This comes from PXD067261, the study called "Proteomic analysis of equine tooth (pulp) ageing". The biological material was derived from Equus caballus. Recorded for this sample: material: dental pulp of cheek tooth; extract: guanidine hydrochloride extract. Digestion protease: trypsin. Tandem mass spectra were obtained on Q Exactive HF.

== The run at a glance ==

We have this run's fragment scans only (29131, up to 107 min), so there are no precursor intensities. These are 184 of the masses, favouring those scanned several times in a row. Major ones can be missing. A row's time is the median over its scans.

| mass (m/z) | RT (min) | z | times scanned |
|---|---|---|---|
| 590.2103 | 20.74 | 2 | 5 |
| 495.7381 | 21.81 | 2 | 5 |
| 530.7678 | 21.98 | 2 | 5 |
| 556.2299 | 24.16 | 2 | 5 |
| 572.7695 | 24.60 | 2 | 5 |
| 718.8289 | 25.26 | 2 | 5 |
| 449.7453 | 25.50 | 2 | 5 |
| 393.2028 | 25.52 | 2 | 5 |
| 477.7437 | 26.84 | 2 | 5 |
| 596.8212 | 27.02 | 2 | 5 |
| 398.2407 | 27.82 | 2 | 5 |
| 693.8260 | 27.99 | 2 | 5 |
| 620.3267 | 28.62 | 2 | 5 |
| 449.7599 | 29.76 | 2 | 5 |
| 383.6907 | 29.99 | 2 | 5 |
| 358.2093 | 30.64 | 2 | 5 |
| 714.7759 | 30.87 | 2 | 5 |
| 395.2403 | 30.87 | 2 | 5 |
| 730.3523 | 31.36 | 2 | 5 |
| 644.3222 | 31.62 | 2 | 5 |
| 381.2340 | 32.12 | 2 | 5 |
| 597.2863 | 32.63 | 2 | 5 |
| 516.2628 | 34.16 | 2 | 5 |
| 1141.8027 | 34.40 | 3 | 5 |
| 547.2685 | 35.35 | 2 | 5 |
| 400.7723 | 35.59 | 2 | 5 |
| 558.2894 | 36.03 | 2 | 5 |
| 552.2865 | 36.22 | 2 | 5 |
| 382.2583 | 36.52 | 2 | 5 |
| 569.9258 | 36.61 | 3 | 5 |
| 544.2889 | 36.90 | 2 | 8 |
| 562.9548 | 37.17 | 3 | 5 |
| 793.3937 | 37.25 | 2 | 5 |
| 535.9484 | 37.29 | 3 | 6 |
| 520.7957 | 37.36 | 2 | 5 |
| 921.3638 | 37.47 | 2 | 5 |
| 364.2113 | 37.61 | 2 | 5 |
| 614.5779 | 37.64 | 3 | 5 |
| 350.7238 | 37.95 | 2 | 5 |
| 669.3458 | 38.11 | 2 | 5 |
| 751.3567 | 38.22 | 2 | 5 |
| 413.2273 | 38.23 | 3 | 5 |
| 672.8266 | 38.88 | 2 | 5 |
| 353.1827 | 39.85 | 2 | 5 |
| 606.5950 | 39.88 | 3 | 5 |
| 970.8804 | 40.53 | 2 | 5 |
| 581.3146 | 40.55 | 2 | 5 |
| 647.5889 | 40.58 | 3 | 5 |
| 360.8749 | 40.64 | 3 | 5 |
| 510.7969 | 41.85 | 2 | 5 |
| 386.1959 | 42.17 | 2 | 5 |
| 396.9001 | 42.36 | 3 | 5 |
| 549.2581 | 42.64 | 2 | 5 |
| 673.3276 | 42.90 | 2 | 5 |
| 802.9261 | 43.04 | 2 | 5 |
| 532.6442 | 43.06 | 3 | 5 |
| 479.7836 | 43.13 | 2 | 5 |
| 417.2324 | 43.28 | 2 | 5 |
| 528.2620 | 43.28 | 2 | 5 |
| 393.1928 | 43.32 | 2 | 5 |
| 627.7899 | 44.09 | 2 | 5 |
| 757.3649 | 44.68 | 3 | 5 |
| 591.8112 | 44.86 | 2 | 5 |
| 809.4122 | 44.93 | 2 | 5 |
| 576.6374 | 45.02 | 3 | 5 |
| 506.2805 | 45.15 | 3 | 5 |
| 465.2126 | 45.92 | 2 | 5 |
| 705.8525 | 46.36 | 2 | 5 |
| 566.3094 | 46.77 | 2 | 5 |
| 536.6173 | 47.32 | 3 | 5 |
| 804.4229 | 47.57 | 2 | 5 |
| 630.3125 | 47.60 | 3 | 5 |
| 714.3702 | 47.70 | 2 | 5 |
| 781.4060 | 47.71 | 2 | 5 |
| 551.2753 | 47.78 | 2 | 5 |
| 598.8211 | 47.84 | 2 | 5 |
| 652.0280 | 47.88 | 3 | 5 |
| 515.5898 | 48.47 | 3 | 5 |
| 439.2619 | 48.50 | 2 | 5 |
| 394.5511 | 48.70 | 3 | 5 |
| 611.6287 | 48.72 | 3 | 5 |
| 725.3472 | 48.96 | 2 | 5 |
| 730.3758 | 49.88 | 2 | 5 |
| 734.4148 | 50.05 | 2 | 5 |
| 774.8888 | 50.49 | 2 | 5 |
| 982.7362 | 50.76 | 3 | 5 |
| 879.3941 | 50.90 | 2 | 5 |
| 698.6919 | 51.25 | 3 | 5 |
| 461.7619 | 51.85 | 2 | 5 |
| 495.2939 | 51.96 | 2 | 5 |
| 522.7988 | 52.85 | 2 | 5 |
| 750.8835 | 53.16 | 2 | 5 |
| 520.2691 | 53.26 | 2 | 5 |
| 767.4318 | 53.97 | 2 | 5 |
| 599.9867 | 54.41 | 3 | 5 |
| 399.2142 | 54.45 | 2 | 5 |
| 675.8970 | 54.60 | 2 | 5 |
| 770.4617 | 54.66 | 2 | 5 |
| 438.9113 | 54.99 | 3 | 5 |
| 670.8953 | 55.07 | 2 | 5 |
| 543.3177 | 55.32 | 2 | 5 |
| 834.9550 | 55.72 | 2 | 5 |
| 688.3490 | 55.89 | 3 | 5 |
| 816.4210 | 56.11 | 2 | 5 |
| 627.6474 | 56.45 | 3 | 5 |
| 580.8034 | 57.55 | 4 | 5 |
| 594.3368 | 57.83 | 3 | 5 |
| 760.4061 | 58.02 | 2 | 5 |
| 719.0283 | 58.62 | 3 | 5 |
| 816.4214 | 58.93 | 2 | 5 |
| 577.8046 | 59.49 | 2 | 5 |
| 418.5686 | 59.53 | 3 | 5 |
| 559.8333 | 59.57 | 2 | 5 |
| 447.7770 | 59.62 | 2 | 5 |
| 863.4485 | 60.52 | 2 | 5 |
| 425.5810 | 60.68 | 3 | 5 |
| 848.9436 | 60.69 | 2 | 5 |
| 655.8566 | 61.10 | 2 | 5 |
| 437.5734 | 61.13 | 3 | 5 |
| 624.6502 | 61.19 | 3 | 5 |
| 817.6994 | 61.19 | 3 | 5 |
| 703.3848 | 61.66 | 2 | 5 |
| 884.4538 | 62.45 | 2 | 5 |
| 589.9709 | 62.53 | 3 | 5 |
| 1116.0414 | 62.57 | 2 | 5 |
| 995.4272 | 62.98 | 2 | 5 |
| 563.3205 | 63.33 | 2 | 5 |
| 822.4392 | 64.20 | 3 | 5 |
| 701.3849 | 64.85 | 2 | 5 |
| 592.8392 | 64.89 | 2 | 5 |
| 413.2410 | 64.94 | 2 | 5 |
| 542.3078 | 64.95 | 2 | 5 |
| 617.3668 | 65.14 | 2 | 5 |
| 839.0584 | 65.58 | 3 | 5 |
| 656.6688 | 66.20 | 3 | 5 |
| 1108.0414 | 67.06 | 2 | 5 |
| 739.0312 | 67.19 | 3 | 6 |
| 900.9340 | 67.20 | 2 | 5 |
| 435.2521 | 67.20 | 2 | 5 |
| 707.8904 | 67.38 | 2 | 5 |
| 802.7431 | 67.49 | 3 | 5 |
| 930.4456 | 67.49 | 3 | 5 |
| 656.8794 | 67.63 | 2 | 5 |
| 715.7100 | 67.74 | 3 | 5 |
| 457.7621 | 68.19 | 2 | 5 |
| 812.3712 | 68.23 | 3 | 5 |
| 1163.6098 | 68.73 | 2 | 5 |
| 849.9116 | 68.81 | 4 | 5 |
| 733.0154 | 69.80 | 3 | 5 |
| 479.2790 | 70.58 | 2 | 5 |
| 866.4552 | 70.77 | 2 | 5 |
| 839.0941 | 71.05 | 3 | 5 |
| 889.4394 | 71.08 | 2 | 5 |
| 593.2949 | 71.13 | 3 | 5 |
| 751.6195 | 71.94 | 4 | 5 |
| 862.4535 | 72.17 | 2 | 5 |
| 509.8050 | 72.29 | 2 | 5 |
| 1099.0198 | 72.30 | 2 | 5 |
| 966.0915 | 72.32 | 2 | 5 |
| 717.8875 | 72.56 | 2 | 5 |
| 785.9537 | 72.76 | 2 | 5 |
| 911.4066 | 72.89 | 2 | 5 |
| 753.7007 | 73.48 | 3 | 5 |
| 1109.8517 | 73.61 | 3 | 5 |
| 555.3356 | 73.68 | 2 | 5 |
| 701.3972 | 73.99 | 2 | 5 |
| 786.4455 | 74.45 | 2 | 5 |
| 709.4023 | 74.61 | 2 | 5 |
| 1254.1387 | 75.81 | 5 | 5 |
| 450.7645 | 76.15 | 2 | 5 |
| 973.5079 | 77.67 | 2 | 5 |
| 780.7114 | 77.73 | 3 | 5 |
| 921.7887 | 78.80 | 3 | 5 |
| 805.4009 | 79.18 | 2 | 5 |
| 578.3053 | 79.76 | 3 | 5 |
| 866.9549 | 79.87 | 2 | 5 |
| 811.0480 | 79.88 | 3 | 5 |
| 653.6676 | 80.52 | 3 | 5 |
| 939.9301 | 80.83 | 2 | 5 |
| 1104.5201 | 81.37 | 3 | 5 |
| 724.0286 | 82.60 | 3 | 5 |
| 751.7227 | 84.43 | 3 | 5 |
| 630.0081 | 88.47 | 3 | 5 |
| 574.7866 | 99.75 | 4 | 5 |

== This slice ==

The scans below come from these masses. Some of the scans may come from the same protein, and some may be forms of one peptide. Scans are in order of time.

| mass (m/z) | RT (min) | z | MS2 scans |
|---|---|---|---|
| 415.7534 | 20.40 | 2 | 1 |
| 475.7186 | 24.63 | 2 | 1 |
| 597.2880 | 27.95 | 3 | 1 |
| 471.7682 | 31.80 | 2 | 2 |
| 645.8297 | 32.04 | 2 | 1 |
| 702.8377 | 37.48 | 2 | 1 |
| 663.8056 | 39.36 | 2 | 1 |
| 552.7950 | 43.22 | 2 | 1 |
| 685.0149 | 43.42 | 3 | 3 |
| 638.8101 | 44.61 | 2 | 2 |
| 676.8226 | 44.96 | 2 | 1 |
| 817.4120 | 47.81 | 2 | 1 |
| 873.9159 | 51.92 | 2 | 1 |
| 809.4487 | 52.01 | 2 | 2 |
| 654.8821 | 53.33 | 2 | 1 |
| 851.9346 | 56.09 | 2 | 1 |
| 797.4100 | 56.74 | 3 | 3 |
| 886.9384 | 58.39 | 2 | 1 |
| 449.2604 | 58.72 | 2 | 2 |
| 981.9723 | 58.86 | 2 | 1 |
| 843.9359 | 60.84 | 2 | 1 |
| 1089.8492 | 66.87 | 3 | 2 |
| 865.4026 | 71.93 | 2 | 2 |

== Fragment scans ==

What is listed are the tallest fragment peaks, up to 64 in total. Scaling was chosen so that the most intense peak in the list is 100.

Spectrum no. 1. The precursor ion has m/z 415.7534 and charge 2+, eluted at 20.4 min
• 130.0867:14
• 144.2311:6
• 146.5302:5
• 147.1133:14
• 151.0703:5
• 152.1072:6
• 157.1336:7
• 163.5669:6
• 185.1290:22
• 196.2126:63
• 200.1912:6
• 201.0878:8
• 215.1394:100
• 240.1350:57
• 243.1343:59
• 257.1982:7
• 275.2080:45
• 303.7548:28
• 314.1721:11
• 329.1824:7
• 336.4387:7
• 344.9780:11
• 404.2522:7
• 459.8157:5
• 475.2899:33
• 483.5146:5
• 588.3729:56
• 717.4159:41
Assignments:
147.1133 → y1 +K
275.2080 → y2 +K
404.2522 → y3 +E
475.2899 → y4 +A
588.3729 → y5 +L
717.4159 → y6 +E
243.1343 → b2 +LE
130.0867 → y1-NH3
257.1982 → y2-H2O
215.1394 → a2
157.1336 → internal-LA-CO
185.1290 → internal-LA
201.0878 → internal-AE
314.1721 → internal-ELA
329.1824 → internal-AEK
Ranked matches: {"LELAEKK": 0.98}

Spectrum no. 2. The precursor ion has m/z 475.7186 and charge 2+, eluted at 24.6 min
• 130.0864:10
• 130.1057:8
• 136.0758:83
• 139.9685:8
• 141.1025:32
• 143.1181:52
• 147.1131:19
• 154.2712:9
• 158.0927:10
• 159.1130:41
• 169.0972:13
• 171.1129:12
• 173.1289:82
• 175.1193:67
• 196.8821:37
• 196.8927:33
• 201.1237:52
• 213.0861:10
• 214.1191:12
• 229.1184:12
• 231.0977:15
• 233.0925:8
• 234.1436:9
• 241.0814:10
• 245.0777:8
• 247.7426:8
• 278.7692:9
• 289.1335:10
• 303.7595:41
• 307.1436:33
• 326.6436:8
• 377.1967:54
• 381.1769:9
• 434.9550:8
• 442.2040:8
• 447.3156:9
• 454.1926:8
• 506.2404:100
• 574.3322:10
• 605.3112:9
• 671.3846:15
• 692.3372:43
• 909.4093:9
Assignments:
175.1193 → y1 +R
377.1967 → y3 +AM
506.2404 → y4 +E
605.3112 → y5 +V
692.3372 → y6 +S
158.0927 → y1-NH3
289.1335 → y2-NH3
241.0814 → b2-H2O
231.0977 → a2
Ranked matches: {"EESVEAMR": 0.99}

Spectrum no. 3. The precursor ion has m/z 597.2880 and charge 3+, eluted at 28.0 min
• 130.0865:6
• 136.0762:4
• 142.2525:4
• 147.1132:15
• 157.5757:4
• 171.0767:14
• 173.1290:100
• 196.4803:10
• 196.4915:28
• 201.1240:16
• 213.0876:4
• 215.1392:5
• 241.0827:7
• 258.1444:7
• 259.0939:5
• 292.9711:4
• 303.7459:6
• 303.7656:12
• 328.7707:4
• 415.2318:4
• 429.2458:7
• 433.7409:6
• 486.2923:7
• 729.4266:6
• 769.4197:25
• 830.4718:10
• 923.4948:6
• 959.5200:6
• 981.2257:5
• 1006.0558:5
Assignments:
147.1132 → y1 +K
486.2923 → y4 +PLE
729.4266 → y6 +SR
830.4718 → y7 +T
959.5200 → y8 +E
201.1240 → b2 +SL
130.0865 → y1-NH3
258.1444 → y2-H2O
173.1290 → a2
241.0827 → internal-EE-H2O
259.0939 → internal-EE
Ranked matches: {"SLEEEDQETSRPLEK": 0.90}

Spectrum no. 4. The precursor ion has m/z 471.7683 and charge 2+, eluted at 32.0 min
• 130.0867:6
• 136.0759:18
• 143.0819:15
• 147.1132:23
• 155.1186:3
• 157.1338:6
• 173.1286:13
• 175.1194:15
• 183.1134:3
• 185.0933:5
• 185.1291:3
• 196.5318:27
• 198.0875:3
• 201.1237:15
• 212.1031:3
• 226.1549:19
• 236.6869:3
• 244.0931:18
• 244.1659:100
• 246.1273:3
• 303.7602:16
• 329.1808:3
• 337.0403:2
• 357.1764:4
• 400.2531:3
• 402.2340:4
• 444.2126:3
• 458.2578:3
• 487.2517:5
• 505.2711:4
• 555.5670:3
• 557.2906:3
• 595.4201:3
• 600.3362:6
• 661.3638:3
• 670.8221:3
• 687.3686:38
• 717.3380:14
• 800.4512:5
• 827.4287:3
Assignments:
147.1132 → y1 +K
244.1659 → y2 +P
487.2517 → y4 +QD
600.3362 → y5 +L
687.3686 → y6 +S
800.4512 → y7 +L
143.0819 → b2 +AA
130.0867 → y1-NH3
226.1549 → y2-H2O
157.1338 → internal-AL-CO
173.1286 → internal-LS-CO
183.1134 → internal-LS-H2O
185.1291 → internal-AL
201.1237 → internal-LS
244.0931 → internal-QD
329.1808 → internal-SLQ
357.1764 → internal-LQD
444.2126 → internal-SLQD
Ranked matches: {"AALSLQDPK": 0.99}

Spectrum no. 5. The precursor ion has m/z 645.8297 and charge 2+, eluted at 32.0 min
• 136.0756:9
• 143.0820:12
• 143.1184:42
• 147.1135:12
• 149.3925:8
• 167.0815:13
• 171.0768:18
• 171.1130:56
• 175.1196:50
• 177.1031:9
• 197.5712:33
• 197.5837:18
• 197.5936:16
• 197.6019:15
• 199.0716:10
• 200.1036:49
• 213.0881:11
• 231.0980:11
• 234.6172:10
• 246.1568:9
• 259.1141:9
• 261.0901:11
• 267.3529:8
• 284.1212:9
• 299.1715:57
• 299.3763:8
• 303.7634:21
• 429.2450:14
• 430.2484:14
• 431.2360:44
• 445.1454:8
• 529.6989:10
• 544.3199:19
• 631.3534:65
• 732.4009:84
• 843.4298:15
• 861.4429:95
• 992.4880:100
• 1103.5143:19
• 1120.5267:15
Assignments:
175.1196 → y1 +R
246.1568 → y2 +A
431.2360 → y4 +GQ
544.3199 → y5 +L
631.3534 → y6 +S
732.4009 → y7 +T
861.4429 → y8 +E
992.4880 → y9 +M
171.1130 → b2 +VA
299.1715 → b3 +Q
843.4298 → y8-H2O
1103.5143 → y10-NH3
143.1184 → a2
200.1036 → internal-AQ
213.0881 → internal-ET-H2O
231.0980 → internal-ET
261.0901 → internal-ME
Ranked matches: {"VAQMETSLGQAR": 0.99}

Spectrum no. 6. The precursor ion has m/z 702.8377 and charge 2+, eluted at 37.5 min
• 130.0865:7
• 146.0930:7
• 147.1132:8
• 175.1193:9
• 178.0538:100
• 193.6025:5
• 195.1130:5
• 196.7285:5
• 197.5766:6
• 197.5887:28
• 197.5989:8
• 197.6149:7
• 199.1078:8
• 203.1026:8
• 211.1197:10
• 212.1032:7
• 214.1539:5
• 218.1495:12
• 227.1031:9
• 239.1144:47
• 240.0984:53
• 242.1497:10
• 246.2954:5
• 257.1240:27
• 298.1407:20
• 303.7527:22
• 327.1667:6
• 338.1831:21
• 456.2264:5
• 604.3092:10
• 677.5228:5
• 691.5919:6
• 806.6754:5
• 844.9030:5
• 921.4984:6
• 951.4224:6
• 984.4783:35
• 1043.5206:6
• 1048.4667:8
Assignments:
147.1132 → y1 +K
218.1495 → y2 +A
604.3092 → y5 +WAE
951.4224 → y8 +EAM[Oxidation]
1048.4667 → y9 +P
257.1240 → b2 +QQ
130.0865 → y1-NH3
984.4783 → y9-CH4SO
239.1144 → b2-H2O
240.0984 → b2-NH3
338.1831 → b3-H2O
298.1407 → internal-PEA
Ranked matches: {"QQVPEAM[Oxidation]WAEAK with an M+1 precursor": 0.95}

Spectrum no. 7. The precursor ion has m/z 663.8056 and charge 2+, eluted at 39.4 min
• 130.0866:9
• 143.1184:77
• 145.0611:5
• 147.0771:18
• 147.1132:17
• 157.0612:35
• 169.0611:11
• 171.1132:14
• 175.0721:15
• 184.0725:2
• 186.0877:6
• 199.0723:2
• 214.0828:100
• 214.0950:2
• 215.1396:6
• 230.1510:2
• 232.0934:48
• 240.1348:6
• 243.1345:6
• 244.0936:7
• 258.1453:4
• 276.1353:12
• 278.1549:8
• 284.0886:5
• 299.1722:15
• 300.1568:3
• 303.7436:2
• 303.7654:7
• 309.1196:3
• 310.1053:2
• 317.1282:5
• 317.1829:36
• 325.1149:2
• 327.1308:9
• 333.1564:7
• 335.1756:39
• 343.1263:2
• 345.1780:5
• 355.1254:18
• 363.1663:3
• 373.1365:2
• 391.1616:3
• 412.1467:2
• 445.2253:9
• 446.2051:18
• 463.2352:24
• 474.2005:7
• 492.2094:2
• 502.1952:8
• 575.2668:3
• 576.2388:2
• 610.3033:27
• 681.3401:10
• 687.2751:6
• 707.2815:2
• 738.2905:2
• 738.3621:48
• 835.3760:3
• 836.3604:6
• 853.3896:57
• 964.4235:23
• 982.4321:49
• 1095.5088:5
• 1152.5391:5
Assignments:
853.3896 → y8
982.4321 → y9 +E
1095.5088 → y10 +L
145.0611 → b2 +GS
232.0934 → b3 +S
345.1780 → b4 +L
835.3760 → y8-H2O
836.3604 → y8-NH3
964.4235 → y9-H2O
214.0828 → b3-H2O
317.1829 → a4
327.1308 → internal-PND
Ranked matches: {"GSSLESGAHPNDR": 0.90}

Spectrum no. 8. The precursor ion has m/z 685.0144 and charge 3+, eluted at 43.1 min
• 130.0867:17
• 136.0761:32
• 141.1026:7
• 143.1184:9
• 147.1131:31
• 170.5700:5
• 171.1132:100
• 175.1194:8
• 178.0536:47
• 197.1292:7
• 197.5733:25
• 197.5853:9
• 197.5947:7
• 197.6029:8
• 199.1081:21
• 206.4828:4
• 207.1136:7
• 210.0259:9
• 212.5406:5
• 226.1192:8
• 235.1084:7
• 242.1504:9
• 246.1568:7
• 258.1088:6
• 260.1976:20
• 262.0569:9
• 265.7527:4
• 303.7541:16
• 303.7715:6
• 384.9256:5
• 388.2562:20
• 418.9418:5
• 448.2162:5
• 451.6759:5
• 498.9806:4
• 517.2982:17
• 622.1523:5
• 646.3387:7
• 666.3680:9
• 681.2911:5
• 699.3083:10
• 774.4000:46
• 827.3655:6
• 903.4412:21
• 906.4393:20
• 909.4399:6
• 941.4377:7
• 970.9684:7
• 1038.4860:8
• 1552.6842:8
Assignments:
147.1131 → y1 +K
260.1976 → y2 +L
388.2562 → y4 +GA
517.2982 → y5 +E
646.3387 → y6 +E
774.4000 → y8 +GA
903.4412 → y9 +E
906.4393 → y18++
171.1132 → b2 +LG
242.1504 → b3 +A
130.0867 → y1-NH3
143.1184 → a2
226.1192 → internal-GAP
258.1088 → internal-EGA
Ranked matches: {"LGAPEGDRGSPLEGAEEGALK": 0.90}

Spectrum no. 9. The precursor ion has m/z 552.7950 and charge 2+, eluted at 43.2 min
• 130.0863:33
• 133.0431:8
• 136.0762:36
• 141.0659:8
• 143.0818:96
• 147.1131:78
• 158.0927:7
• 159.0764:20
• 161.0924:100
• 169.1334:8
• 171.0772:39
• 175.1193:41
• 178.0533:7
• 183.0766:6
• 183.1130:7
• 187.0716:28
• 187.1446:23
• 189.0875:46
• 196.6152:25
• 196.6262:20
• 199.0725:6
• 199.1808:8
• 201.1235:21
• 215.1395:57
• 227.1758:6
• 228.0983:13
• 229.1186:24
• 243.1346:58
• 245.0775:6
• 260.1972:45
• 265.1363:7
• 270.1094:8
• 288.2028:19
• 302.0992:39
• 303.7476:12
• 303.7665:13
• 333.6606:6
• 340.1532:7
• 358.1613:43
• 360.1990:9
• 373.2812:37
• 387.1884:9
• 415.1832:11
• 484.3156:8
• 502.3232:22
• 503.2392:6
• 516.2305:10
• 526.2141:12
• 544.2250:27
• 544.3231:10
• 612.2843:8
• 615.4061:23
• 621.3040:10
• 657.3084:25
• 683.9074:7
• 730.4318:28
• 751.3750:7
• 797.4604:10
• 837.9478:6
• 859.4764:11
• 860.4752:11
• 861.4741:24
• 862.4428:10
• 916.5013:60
Assignments:
147.1131 → y1 +K
260.1972 → y2 +L
373.2812 → y3 +I
502.3232 → y4 +E
615.4061 → y5 +L
730.4318 → y6 +D
859.4764 → y7 +E
916.5013 → y8 +G
189.0875 → b2 +ST
130.0863 → y1-NH3
484.3156 → y4-H2O
171.0772 → b2-H2O
228.0983 → b3-H2O
161.0924 → a2
302.0992 → internal-GED
340.1532 → internal-EDL-H2O
358.1613 → internal-EDL
415.1832 → internal-GEDL
860.4752 → y7 13C
Ranked matches: {"STGEDLEILK": 0.99}

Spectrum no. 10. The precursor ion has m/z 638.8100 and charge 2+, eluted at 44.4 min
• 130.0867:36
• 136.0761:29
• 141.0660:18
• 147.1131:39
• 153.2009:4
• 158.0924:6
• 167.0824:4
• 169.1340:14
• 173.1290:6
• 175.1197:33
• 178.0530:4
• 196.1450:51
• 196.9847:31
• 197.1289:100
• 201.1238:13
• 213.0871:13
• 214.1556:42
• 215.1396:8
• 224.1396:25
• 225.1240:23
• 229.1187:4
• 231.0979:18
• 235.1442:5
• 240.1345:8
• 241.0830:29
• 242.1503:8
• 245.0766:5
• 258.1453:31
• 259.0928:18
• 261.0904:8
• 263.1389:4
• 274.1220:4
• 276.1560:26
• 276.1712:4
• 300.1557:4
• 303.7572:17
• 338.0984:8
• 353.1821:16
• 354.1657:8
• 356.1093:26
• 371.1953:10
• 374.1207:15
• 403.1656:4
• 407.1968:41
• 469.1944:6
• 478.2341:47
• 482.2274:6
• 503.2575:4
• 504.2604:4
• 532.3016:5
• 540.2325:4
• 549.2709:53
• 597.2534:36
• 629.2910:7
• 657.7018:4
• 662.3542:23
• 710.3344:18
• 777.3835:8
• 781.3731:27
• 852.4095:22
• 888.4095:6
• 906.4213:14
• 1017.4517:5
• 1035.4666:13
Assignments:
147.1131 → y1 +K
276.1560 → y2 +Q[Deamidated]
407.1968 → y3 +M
478.2341 → y4 +A
549.2709 → y5 +A
662.3542 → y6 +L
906.4213 → y8 +DE
1035.4666 → y9 +E
242.1503 → b2 +QL
371.1953 → b3 +E
130.0867 → y1-NH3
258.1453 → y2-H2O
888.4095 → y8-H2O
1017.4517 → y9-H2O
224.1396 → b2-H2O
225.1240 → b2-NH3
353.1821 → b3-H2O
354.1657 → b3-NH3
469.1944 → b4-NH3
597.2534 → b5-H2O
710.3344 → b6-H2O
781.3731 → b7-H2O
852.4095 → b8-H2O
214.1556 → a2
245.0766 → internal-ED
261.0904 → internal-MQ[Deamidated]
274.1220 → internal-AAM
356.1093 → internal-EDE-H2O
374.1207 → internal-EDE
403.1656 → internal-AAMQ[Deamidated]
Ranked matches: {"QLEDELAAMQ[Deamidated]K": 0.98}

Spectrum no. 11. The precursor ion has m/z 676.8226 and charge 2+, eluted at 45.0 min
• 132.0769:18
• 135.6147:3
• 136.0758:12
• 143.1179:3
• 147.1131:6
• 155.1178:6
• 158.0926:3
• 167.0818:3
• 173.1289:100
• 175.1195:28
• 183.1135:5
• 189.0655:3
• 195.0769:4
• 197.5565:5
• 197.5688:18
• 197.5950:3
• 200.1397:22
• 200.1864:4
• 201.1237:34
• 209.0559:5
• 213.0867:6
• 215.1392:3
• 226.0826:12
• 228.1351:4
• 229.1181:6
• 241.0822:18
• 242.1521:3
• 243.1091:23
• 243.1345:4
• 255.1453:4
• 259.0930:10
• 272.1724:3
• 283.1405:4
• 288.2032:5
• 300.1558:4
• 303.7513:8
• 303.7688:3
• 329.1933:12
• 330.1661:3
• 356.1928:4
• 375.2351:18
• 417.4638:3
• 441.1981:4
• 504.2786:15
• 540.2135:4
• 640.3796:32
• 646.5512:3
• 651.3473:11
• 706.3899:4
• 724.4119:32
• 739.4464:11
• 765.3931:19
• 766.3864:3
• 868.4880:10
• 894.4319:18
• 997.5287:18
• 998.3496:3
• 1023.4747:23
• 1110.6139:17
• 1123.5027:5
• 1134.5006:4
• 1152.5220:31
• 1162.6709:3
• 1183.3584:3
Assignments:
175.1195 → y1 +R
288.2032 → y2 +L
375.2351 → y3 +S
504.2786 → y4 +E
651.3473 → y5 +F
765.3931 → y6 +N
894.4319 → y7 +E
1023.4747 → y8 +E
1152.5220 → y9 +E
201.1237 → b2 +SL
330.1661 → b3 +E
158.0926 → y1-NH3
1134.5006 → y9-H2O
183.1135 → b2-H2O
441.1981 → b4-H2O
173.1289 → a2
215.1392 → internal-LE-CO
241.0822 → internal-EE-H2O
243.1345 → internal-LE
259.0930 → internal-EE
Ranked matches: {"SLEEENFESLR": 0.99}
Further peaks fit a co-eluting peptide: NQLEEVPSALPR, charge 2, m/z 676.86; its peaks: b2 243.1091, y2 272.1724, b3 356.1928, y6 640.3796, y7 739.4464, y8 868.4880, y9 997.5287, y10 1110.6139

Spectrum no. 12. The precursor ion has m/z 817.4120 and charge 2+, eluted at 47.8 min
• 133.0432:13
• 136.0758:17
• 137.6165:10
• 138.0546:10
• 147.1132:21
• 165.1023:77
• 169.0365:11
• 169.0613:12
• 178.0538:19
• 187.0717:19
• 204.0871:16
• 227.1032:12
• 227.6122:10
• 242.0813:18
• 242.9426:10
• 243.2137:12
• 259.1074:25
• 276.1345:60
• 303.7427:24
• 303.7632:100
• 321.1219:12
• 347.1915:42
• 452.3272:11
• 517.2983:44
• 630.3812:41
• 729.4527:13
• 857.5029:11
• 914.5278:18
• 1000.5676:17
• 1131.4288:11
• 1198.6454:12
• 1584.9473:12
Assignments:
147.1132 → y1 +K
347.1915 → y3 +AE
517.2983 → y5 +GL
630.3812 → y6 +L
729.4527 → y7 +V
857.5029 → y8 +Q
914.5278 → y9 +G
276.1345 → b2 +FQ
259.1074 → b2-NH3
Ranked matches: {"FQEEGEGQVLGLAEK": 0.99}

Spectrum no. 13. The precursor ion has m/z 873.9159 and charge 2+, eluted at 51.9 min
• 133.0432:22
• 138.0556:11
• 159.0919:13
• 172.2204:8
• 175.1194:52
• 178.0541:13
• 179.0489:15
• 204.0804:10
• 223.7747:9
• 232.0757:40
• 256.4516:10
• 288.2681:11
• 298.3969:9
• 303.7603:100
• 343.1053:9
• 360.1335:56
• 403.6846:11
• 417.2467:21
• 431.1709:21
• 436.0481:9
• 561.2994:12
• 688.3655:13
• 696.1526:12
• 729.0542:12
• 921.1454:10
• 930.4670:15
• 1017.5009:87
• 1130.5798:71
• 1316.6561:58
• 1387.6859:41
Assignments:
175.1194 → y1 +R
417.2467 → y3 +LE
688.3655 → y6 +AAE
930.4670 → y8 +NQ
1017.5009 → y9 +S
1130.5798 → y10 +L
1316.6561 → y11 +W
1387.6859 → y12 +A
232.0757 → b2 +C[Carbamidomethyl]A
360.1335 → b3 +Q
431.1709 → b4 +A
343.1053 → b3-NH3
133.0432 → a1
204.0804 → a2
159.0919 → imm. W
Ranked matches: {"C[Carbamidomethyl]AQAWLSNQAAELER": 0.99}

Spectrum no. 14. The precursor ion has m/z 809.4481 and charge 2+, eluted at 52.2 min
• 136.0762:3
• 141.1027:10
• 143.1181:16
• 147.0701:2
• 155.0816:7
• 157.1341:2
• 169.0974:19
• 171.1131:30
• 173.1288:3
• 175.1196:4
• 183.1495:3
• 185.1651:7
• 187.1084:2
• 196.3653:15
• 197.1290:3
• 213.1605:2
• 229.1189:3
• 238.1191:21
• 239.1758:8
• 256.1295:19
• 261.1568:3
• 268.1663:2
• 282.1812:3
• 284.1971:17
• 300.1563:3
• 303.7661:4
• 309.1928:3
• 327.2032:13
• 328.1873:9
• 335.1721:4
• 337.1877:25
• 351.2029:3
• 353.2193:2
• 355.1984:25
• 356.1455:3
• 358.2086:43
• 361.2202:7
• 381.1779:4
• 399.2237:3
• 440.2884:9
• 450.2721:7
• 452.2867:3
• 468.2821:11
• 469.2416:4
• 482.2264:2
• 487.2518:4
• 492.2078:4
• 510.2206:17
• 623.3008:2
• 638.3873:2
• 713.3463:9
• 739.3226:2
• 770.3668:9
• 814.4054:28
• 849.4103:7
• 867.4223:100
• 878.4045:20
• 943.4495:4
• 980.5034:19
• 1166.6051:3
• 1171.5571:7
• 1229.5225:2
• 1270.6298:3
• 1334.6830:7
Assignments:
261.1568 → y3 +GGK
358.2086 → y4 +P
487.2518 → y5 +E
713.3463 → y7 +PE
770.3668 → y8 +G
867.4223 → y9 +P
980.5034 → y10 +L
1166.6051 → y12 +SV
171.1131 → b2 +VA
284.1971 → b3 +I
452.2867 → b5 +PA
638.3873 → b7 +SV
187.1084 → y2-NH3
469.2416 → y5-H2O
849.4103 → y9-H2O
143.1181 → a2
141.1027 → internal-PA-CO
155.0816 → internal-PG
169.0974 → internal-PA
185.1651 → internal-VL-CO
213.1605 → internal-VL
238.1191 → internal-PAS-H2O
256.1295 → internal-PAS
268.1663 → internal-LPG
282.1812 → internal-AIP
353.2193 → internal-AIPA
355.1984 → internal-PASV
356.1455 → internal-PEE
381.1779 → internal-PGPE
468.2821 → internal-PASVL
510.2206 → internal-PGPEE
Ranked matches: {"VAIPASVLPGPEEPGGK": 0.99}

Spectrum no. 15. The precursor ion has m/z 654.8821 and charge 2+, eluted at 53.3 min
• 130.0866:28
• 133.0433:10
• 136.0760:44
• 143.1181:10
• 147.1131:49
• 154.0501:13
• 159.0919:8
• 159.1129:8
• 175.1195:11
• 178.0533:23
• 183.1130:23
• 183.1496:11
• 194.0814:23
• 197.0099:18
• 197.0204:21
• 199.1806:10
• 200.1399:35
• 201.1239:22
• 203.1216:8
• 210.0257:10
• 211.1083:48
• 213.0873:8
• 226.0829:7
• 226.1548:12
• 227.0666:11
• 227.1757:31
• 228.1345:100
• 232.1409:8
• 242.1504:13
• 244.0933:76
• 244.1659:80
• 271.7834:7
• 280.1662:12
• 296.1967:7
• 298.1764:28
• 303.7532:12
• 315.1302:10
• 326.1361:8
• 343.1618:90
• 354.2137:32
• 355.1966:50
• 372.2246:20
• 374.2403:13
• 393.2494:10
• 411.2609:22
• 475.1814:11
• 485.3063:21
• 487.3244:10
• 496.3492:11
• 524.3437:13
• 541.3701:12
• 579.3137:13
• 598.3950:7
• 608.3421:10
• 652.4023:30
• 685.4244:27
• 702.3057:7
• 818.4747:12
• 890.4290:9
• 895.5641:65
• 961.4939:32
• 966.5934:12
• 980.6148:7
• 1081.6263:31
Assignments:
147.1131 → y1 +K
244.1659 → y2 +P
372.2246 → y3 +Q
485.3063 → y4 +L
598.3950 → y5 +L
685.4244 → y6 +S
895.5641 → y8 +PL
966.5934 → y9 +A
1081.6263 → y10 +D
228.1345 → b2 +VQ
343.1618 → b3 +D
130.0866 → y1-NH3
226.1548 → y2-H2O
354.2137 → y3-H2O
355.1966 → y3-NH3
211.1083 → b2-NH3
326.1361 → b3-NH3
200.1399 → a2
183.1130 → internal-LS-H2O
199.1806 → internal-LL-CO
201.1239 → internal-LS
227.1757 → internal-LL
242.1504 → internal-LQ
244.0933 → internal-QD
280.1662 → internal-PLS-H2O
298.1764 → internal-PLS
315.1302 → internal-QDA
411.2609 → internal-PLSL
524.3437 → internal-PLSLL
652.4023 → internal-PLSLLQ
Ranked matches: {"VQDAPLSLLQPK": 0.99}

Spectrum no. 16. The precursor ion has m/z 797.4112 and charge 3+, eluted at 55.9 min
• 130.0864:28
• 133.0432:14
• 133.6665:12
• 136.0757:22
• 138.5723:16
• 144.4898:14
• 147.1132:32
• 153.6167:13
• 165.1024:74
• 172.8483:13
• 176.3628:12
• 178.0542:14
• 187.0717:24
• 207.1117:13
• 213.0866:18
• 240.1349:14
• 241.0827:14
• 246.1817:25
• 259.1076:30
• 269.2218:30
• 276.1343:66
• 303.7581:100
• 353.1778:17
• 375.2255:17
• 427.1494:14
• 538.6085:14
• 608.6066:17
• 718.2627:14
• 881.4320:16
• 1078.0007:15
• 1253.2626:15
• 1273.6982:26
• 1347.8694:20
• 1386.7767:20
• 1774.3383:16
Compared with scan 12, this peptide measures about 756.40 Da heavier. Recurring here: that scan's b2 and y1. Shifted by that mass: that scan's y5 to 1273.6982 (y12 here), y6 to 1386.7767 (y13 here).
Assignments:
147.1132 → y1 +K
246.1817 → y2 +V
375.2255 → y3 +E
1273.6982 → y12
1386.7767 → y13 +L
276.1343 → b2 +FQ
130.0864 → y1-NH3
259.1076 → b2-NH3
Ranked matches: {"FQEEGEGQVLGLAEKETAVEVK": 0.90}

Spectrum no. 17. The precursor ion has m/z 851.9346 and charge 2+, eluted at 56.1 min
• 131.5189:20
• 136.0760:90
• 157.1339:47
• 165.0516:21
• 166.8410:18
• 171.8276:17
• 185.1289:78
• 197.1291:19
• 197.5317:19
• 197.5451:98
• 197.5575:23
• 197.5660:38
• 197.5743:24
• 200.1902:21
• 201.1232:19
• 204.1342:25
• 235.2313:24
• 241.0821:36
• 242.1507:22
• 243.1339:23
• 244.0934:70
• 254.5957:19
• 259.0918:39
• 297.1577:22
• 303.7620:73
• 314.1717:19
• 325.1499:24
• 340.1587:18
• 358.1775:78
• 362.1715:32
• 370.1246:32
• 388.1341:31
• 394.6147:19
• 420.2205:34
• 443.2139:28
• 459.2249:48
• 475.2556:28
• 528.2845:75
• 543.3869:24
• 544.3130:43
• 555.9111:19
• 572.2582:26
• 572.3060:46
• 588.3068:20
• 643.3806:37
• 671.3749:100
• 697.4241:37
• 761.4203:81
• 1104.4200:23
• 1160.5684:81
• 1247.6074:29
Assignments:
204.1342 → y2 +GK
761.4203 → y7
185.1289 → b2 +AL
314.1717 → b3 +E
443.2139 → b4 +E
572.2582 → b5 +E
697.4241 → y7-CH4SO
157.1339 → a2
Ranked matches: {"ALEEEIQEPLM[Oxidation]SLGK": 0.90}

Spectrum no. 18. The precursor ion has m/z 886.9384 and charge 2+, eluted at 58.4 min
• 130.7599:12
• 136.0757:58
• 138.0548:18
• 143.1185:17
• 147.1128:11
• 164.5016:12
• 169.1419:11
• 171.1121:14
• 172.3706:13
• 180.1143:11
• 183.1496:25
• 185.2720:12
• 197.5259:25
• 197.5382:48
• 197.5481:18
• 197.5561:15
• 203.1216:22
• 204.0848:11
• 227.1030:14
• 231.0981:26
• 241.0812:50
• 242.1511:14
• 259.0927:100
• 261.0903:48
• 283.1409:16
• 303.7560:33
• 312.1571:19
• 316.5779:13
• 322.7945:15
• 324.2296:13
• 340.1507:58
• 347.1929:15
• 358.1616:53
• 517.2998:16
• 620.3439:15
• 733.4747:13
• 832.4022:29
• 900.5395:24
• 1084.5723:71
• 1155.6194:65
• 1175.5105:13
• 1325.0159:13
Assignments:
147.1128 → y1 +K
347.1929 → y3 +EA
517.2998 → y5 +GL
832.4022 → y8 +GEE
1155.6194 → y11 +PLL
259.0927 → b2 +EE
358.1616 → b3 +V
241.0812 → b2-H2O
340.1507 → b3-H2O
231.0981 → a2
324.2296 → internal-PLL
Ranked matches: {"EEVMEPLLGEEGLEAK": 0.90}

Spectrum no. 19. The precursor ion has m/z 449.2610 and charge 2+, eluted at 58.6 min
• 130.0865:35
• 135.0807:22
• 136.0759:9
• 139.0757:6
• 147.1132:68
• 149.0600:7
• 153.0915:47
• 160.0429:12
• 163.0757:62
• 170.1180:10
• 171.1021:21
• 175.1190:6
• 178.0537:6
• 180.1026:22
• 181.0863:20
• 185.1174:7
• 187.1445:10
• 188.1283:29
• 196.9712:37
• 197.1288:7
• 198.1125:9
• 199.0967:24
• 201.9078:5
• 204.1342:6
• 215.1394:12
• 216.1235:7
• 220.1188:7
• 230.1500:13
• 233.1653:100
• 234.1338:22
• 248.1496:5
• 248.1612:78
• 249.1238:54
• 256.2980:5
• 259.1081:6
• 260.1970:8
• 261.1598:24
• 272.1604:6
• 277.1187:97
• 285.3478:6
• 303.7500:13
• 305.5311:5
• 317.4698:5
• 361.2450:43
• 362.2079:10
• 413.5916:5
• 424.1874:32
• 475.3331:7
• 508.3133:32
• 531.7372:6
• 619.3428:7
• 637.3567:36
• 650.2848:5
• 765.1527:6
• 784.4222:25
Assignments:
147.1132 → y1 +K
248.1612 → y2 +T
361.2450 → y3 +L
508.3133 → y4 +F
637.3567 → y5 +E
784.4222 → y6 +F
261.1598 → b2 +LF
130.0865 → y1-NH3
230.1500 → y2-H2O
619.3428 → y5-H2O
233.1653 → a2
362.2079 → a3
187.1445 → internal-LT-CO
197.1288 → internal-LT-H2O
215.1394 → internal-LT
249.1238 → internal-FE-CO
259.1081 → internal-FE-H2O
277.1187 → internal-FE
424.1874 → internal-FEF
Ranked matches: {"LFEFLTK": 0.99}

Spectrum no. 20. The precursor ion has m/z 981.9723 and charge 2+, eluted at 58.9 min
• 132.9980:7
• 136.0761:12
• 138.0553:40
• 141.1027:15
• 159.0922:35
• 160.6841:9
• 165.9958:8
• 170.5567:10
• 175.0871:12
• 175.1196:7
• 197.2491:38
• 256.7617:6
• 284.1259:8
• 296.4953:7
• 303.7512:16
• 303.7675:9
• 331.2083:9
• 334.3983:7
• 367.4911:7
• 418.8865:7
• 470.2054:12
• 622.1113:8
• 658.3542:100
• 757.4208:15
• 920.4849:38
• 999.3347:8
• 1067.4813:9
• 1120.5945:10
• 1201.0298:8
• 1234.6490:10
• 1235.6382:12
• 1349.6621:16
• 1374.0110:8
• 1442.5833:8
Assignments:
175.1196 → y1 +R
331.2083 → y3 +VG
658.3542 → y6 +PTE
757.4208 → y7 +V
920.4849 → y8 +Y
1120.5945 → y10 +SL
1234.6490 → y11 +N
1349.6621 → y12 +D
284.1259 → internal-DPA
470.2054 → internal-DPAW
136.0761 → imm. Y
159.0922 → imm. W
Ranked matches: {"GSDPAWDNSLYVPTEVGR": 0.90}

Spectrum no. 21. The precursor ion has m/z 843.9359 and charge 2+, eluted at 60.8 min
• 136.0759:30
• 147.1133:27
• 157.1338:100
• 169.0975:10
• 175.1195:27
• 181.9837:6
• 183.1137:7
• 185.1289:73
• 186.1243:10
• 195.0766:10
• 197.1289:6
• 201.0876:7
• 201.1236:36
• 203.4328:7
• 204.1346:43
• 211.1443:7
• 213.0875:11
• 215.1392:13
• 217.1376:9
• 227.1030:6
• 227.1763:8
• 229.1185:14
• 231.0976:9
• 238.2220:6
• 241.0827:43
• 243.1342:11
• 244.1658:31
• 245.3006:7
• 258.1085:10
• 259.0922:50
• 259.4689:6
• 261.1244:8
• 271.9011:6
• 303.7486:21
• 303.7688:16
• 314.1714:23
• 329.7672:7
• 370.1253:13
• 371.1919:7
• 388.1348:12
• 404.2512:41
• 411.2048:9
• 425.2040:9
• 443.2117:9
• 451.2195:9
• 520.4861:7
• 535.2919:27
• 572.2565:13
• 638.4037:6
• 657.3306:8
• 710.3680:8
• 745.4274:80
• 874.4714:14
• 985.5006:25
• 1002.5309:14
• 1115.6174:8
Relative to scan 17, the neutral mass is about 16.00 Da lighter. Shared peaks include scan 17's b2, b3, b4, b5 and y2. Shifted by that mass: that scan's y7 to 745.4274.
Assignments:
147.1133 → y1 +K
204.1346 → y2 +G
404.2512 → y4 +SL
535.2919 → y5 +M
745.4274 → y7 +PL
874.4714 → y8 +E
1002.5309 → y9 +Q
1115.6174 → y10 +I
185.1289 → b2 +AL
314.1714 → b3 +E
443.2117 → b4 +E
572.2565 → b5 +E
186.1243 → y2-H2O
985.5006 → y9-NH3
425.2040 → b4-H2O
157.1338 → a2
183.1137 → internal-SL-H2O
201.1236 → internal-SL
211.1443 → internal-PL
215.1392 → internal-LE-CO
227.1030 → internal-EP
231.0976 → internal-EE-CO
241.0827 → internal-EE-H2O
243.1342 → internal-LE
258.1085 → internal-QE
259.0922 → internal-EE
370.1253 → internal-EEE-H2O
371.1919 → internal-EIQ
388.1348 → internal-EEE
Ranked matches: {"ALEEEIQEPLMSLGK": 0.99}

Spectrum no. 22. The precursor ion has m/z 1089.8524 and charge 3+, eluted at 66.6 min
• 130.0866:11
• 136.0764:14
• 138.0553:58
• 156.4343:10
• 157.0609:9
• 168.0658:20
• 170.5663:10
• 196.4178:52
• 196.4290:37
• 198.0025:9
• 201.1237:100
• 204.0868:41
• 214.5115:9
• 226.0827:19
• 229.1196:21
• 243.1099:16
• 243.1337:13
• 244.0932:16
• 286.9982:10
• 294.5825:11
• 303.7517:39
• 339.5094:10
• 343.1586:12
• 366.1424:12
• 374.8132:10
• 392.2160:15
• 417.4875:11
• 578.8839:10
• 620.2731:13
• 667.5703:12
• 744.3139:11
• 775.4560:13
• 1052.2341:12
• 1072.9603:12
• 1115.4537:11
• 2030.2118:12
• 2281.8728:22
Assignments: no ion series assigned
Ranked matches: unidentified

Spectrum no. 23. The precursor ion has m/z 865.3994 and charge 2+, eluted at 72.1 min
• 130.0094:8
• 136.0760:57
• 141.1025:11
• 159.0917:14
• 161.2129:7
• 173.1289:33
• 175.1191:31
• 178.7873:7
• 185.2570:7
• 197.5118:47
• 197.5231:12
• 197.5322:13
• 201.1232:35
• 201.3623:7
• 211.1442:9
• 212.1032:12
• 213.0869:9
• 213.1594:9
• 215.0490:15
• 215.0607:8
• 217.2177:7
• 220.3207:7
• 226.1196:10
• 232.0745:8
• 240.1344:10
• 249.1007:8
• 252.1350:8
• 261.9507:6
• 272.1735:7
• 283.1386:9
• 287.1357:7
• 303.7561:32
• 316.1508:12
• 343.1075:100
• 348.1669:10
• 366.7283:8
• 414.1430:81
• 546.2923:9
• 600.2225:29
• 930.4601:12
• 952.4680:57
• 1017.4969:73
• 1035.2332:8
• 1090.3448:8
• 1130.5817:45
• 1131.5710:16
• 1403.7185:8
Against scan 13, this peptide measures about 17.03 Da lighter. Recurring here: scan 13's y1, y8, y9 and y10. Shifted by that mass: that scan's b2 to 215.0490, b3 to 343.1075, b4 to 414.1430.
Assignments:
175.1191 → y1 +R
546.2923 → y4 +ELE
930.4601 → y8
1017.4969 → y9 +S
1130.5817 → y10 +L
215.0490 → b2 +C[Pyro-carbamidomethyl]A
343.1075 → b3 +Q
414.1430 → b4 +A
600.2225 → b5 +W
287.1357 → y2-NH3
173.1289 → internal-LS-CO
201.1232 → internal-LS
159.0917 → imm. W
Ranked matches: {"C[Pyro-carbamidomethyl]AQAWLSNQAAELER": 0.75}

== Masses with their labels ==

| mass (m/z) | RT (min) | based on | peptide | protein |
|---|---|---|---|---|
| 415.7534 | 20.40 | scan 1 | LELAEKK | TPM3 |
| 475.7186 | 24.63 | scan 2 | EESVEAMR | NES |
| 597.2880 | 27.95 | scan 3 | SLEEEDQETSRPLEK | NES |
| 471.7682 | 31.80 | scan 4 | AALSLQDPK | NES |
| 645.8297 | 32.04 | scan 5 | VAQMETSLGQAR | NES |
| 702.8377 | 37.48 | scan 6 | QQVPEAM[Oxidation]WAEAK with an M+1 precursor | NES |
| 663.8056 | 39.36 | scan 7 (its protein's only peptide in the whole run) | GSSLESGAHPNDR | AAK1 (rests on one peptide) |
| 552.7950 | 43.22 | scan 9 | STGEDLEILK | NES |
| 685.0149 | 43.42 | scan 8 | LGAPEGDRGSPLEGAEEGALK | NES |
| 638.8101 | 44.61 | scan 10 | QLEDELAAMQ[Deamidated]K | TPM3 |
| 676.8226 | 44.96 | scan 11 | SLEEENFESLR | NES |
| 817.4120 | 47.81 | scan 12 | FQEEGEGQVLGLAEK | NES |
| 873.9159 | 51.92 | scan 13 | C[Carbamidomethyl]AQAWLSNQAAELER | NES |
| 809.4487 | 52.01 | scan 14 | VAIPASVLPGPEEPGGK | NES |
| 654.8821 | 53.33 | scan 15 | VQDAPLSLLQPK | NES |
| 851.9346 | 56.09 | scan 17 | ALEEEIQEPLM[Oxidation]SLGK | NES |
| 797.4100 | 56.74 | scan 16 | FQEEGEGQVLGLAEKETAVEVK | NES |
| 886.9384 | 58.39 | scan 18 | EEVMEPLLGEEGLEAK | NES |
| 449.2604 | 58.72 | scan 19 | LFEFLTK | DDT |
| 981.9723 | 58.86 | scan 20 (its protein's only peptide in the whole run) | GSDPAWDNSLYVPTEVGR | NUP188 (rests on one peptide) |
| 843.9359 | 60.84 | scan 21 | ALEEEIQEPLMSLGK | NES |
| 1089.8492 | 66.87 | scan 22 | unassigned | - |
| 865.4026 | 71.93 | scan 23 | C[Pyro-carbamidomethyl]AQAWLSNQAAELER (uncertain) | NES, if the peptide is right |

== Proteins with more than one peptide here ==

- Scans 1 and 10: 2 peptides of Nucleoporin 210 like (TPM3, A0A5F5PGV6). These scans cover residues 39-49 and 72-78 of its 285 residues.
- Scans 2, 3, 4, 5, 6, 8, 9, 11, 12, 13, 14, 15, 16, 17, 18 and 21: 15 peptides of Nestin (NES, F6YXF3). These scans cover residues 178-192, 254-265, 379-387, 464-475, 479-507, 550-571, 606-620, 725-735, 769-783, 978-985, 997-1006, 1281-1296 and 1742-1762 of its 1795 residues. Scan 23 may belong here too.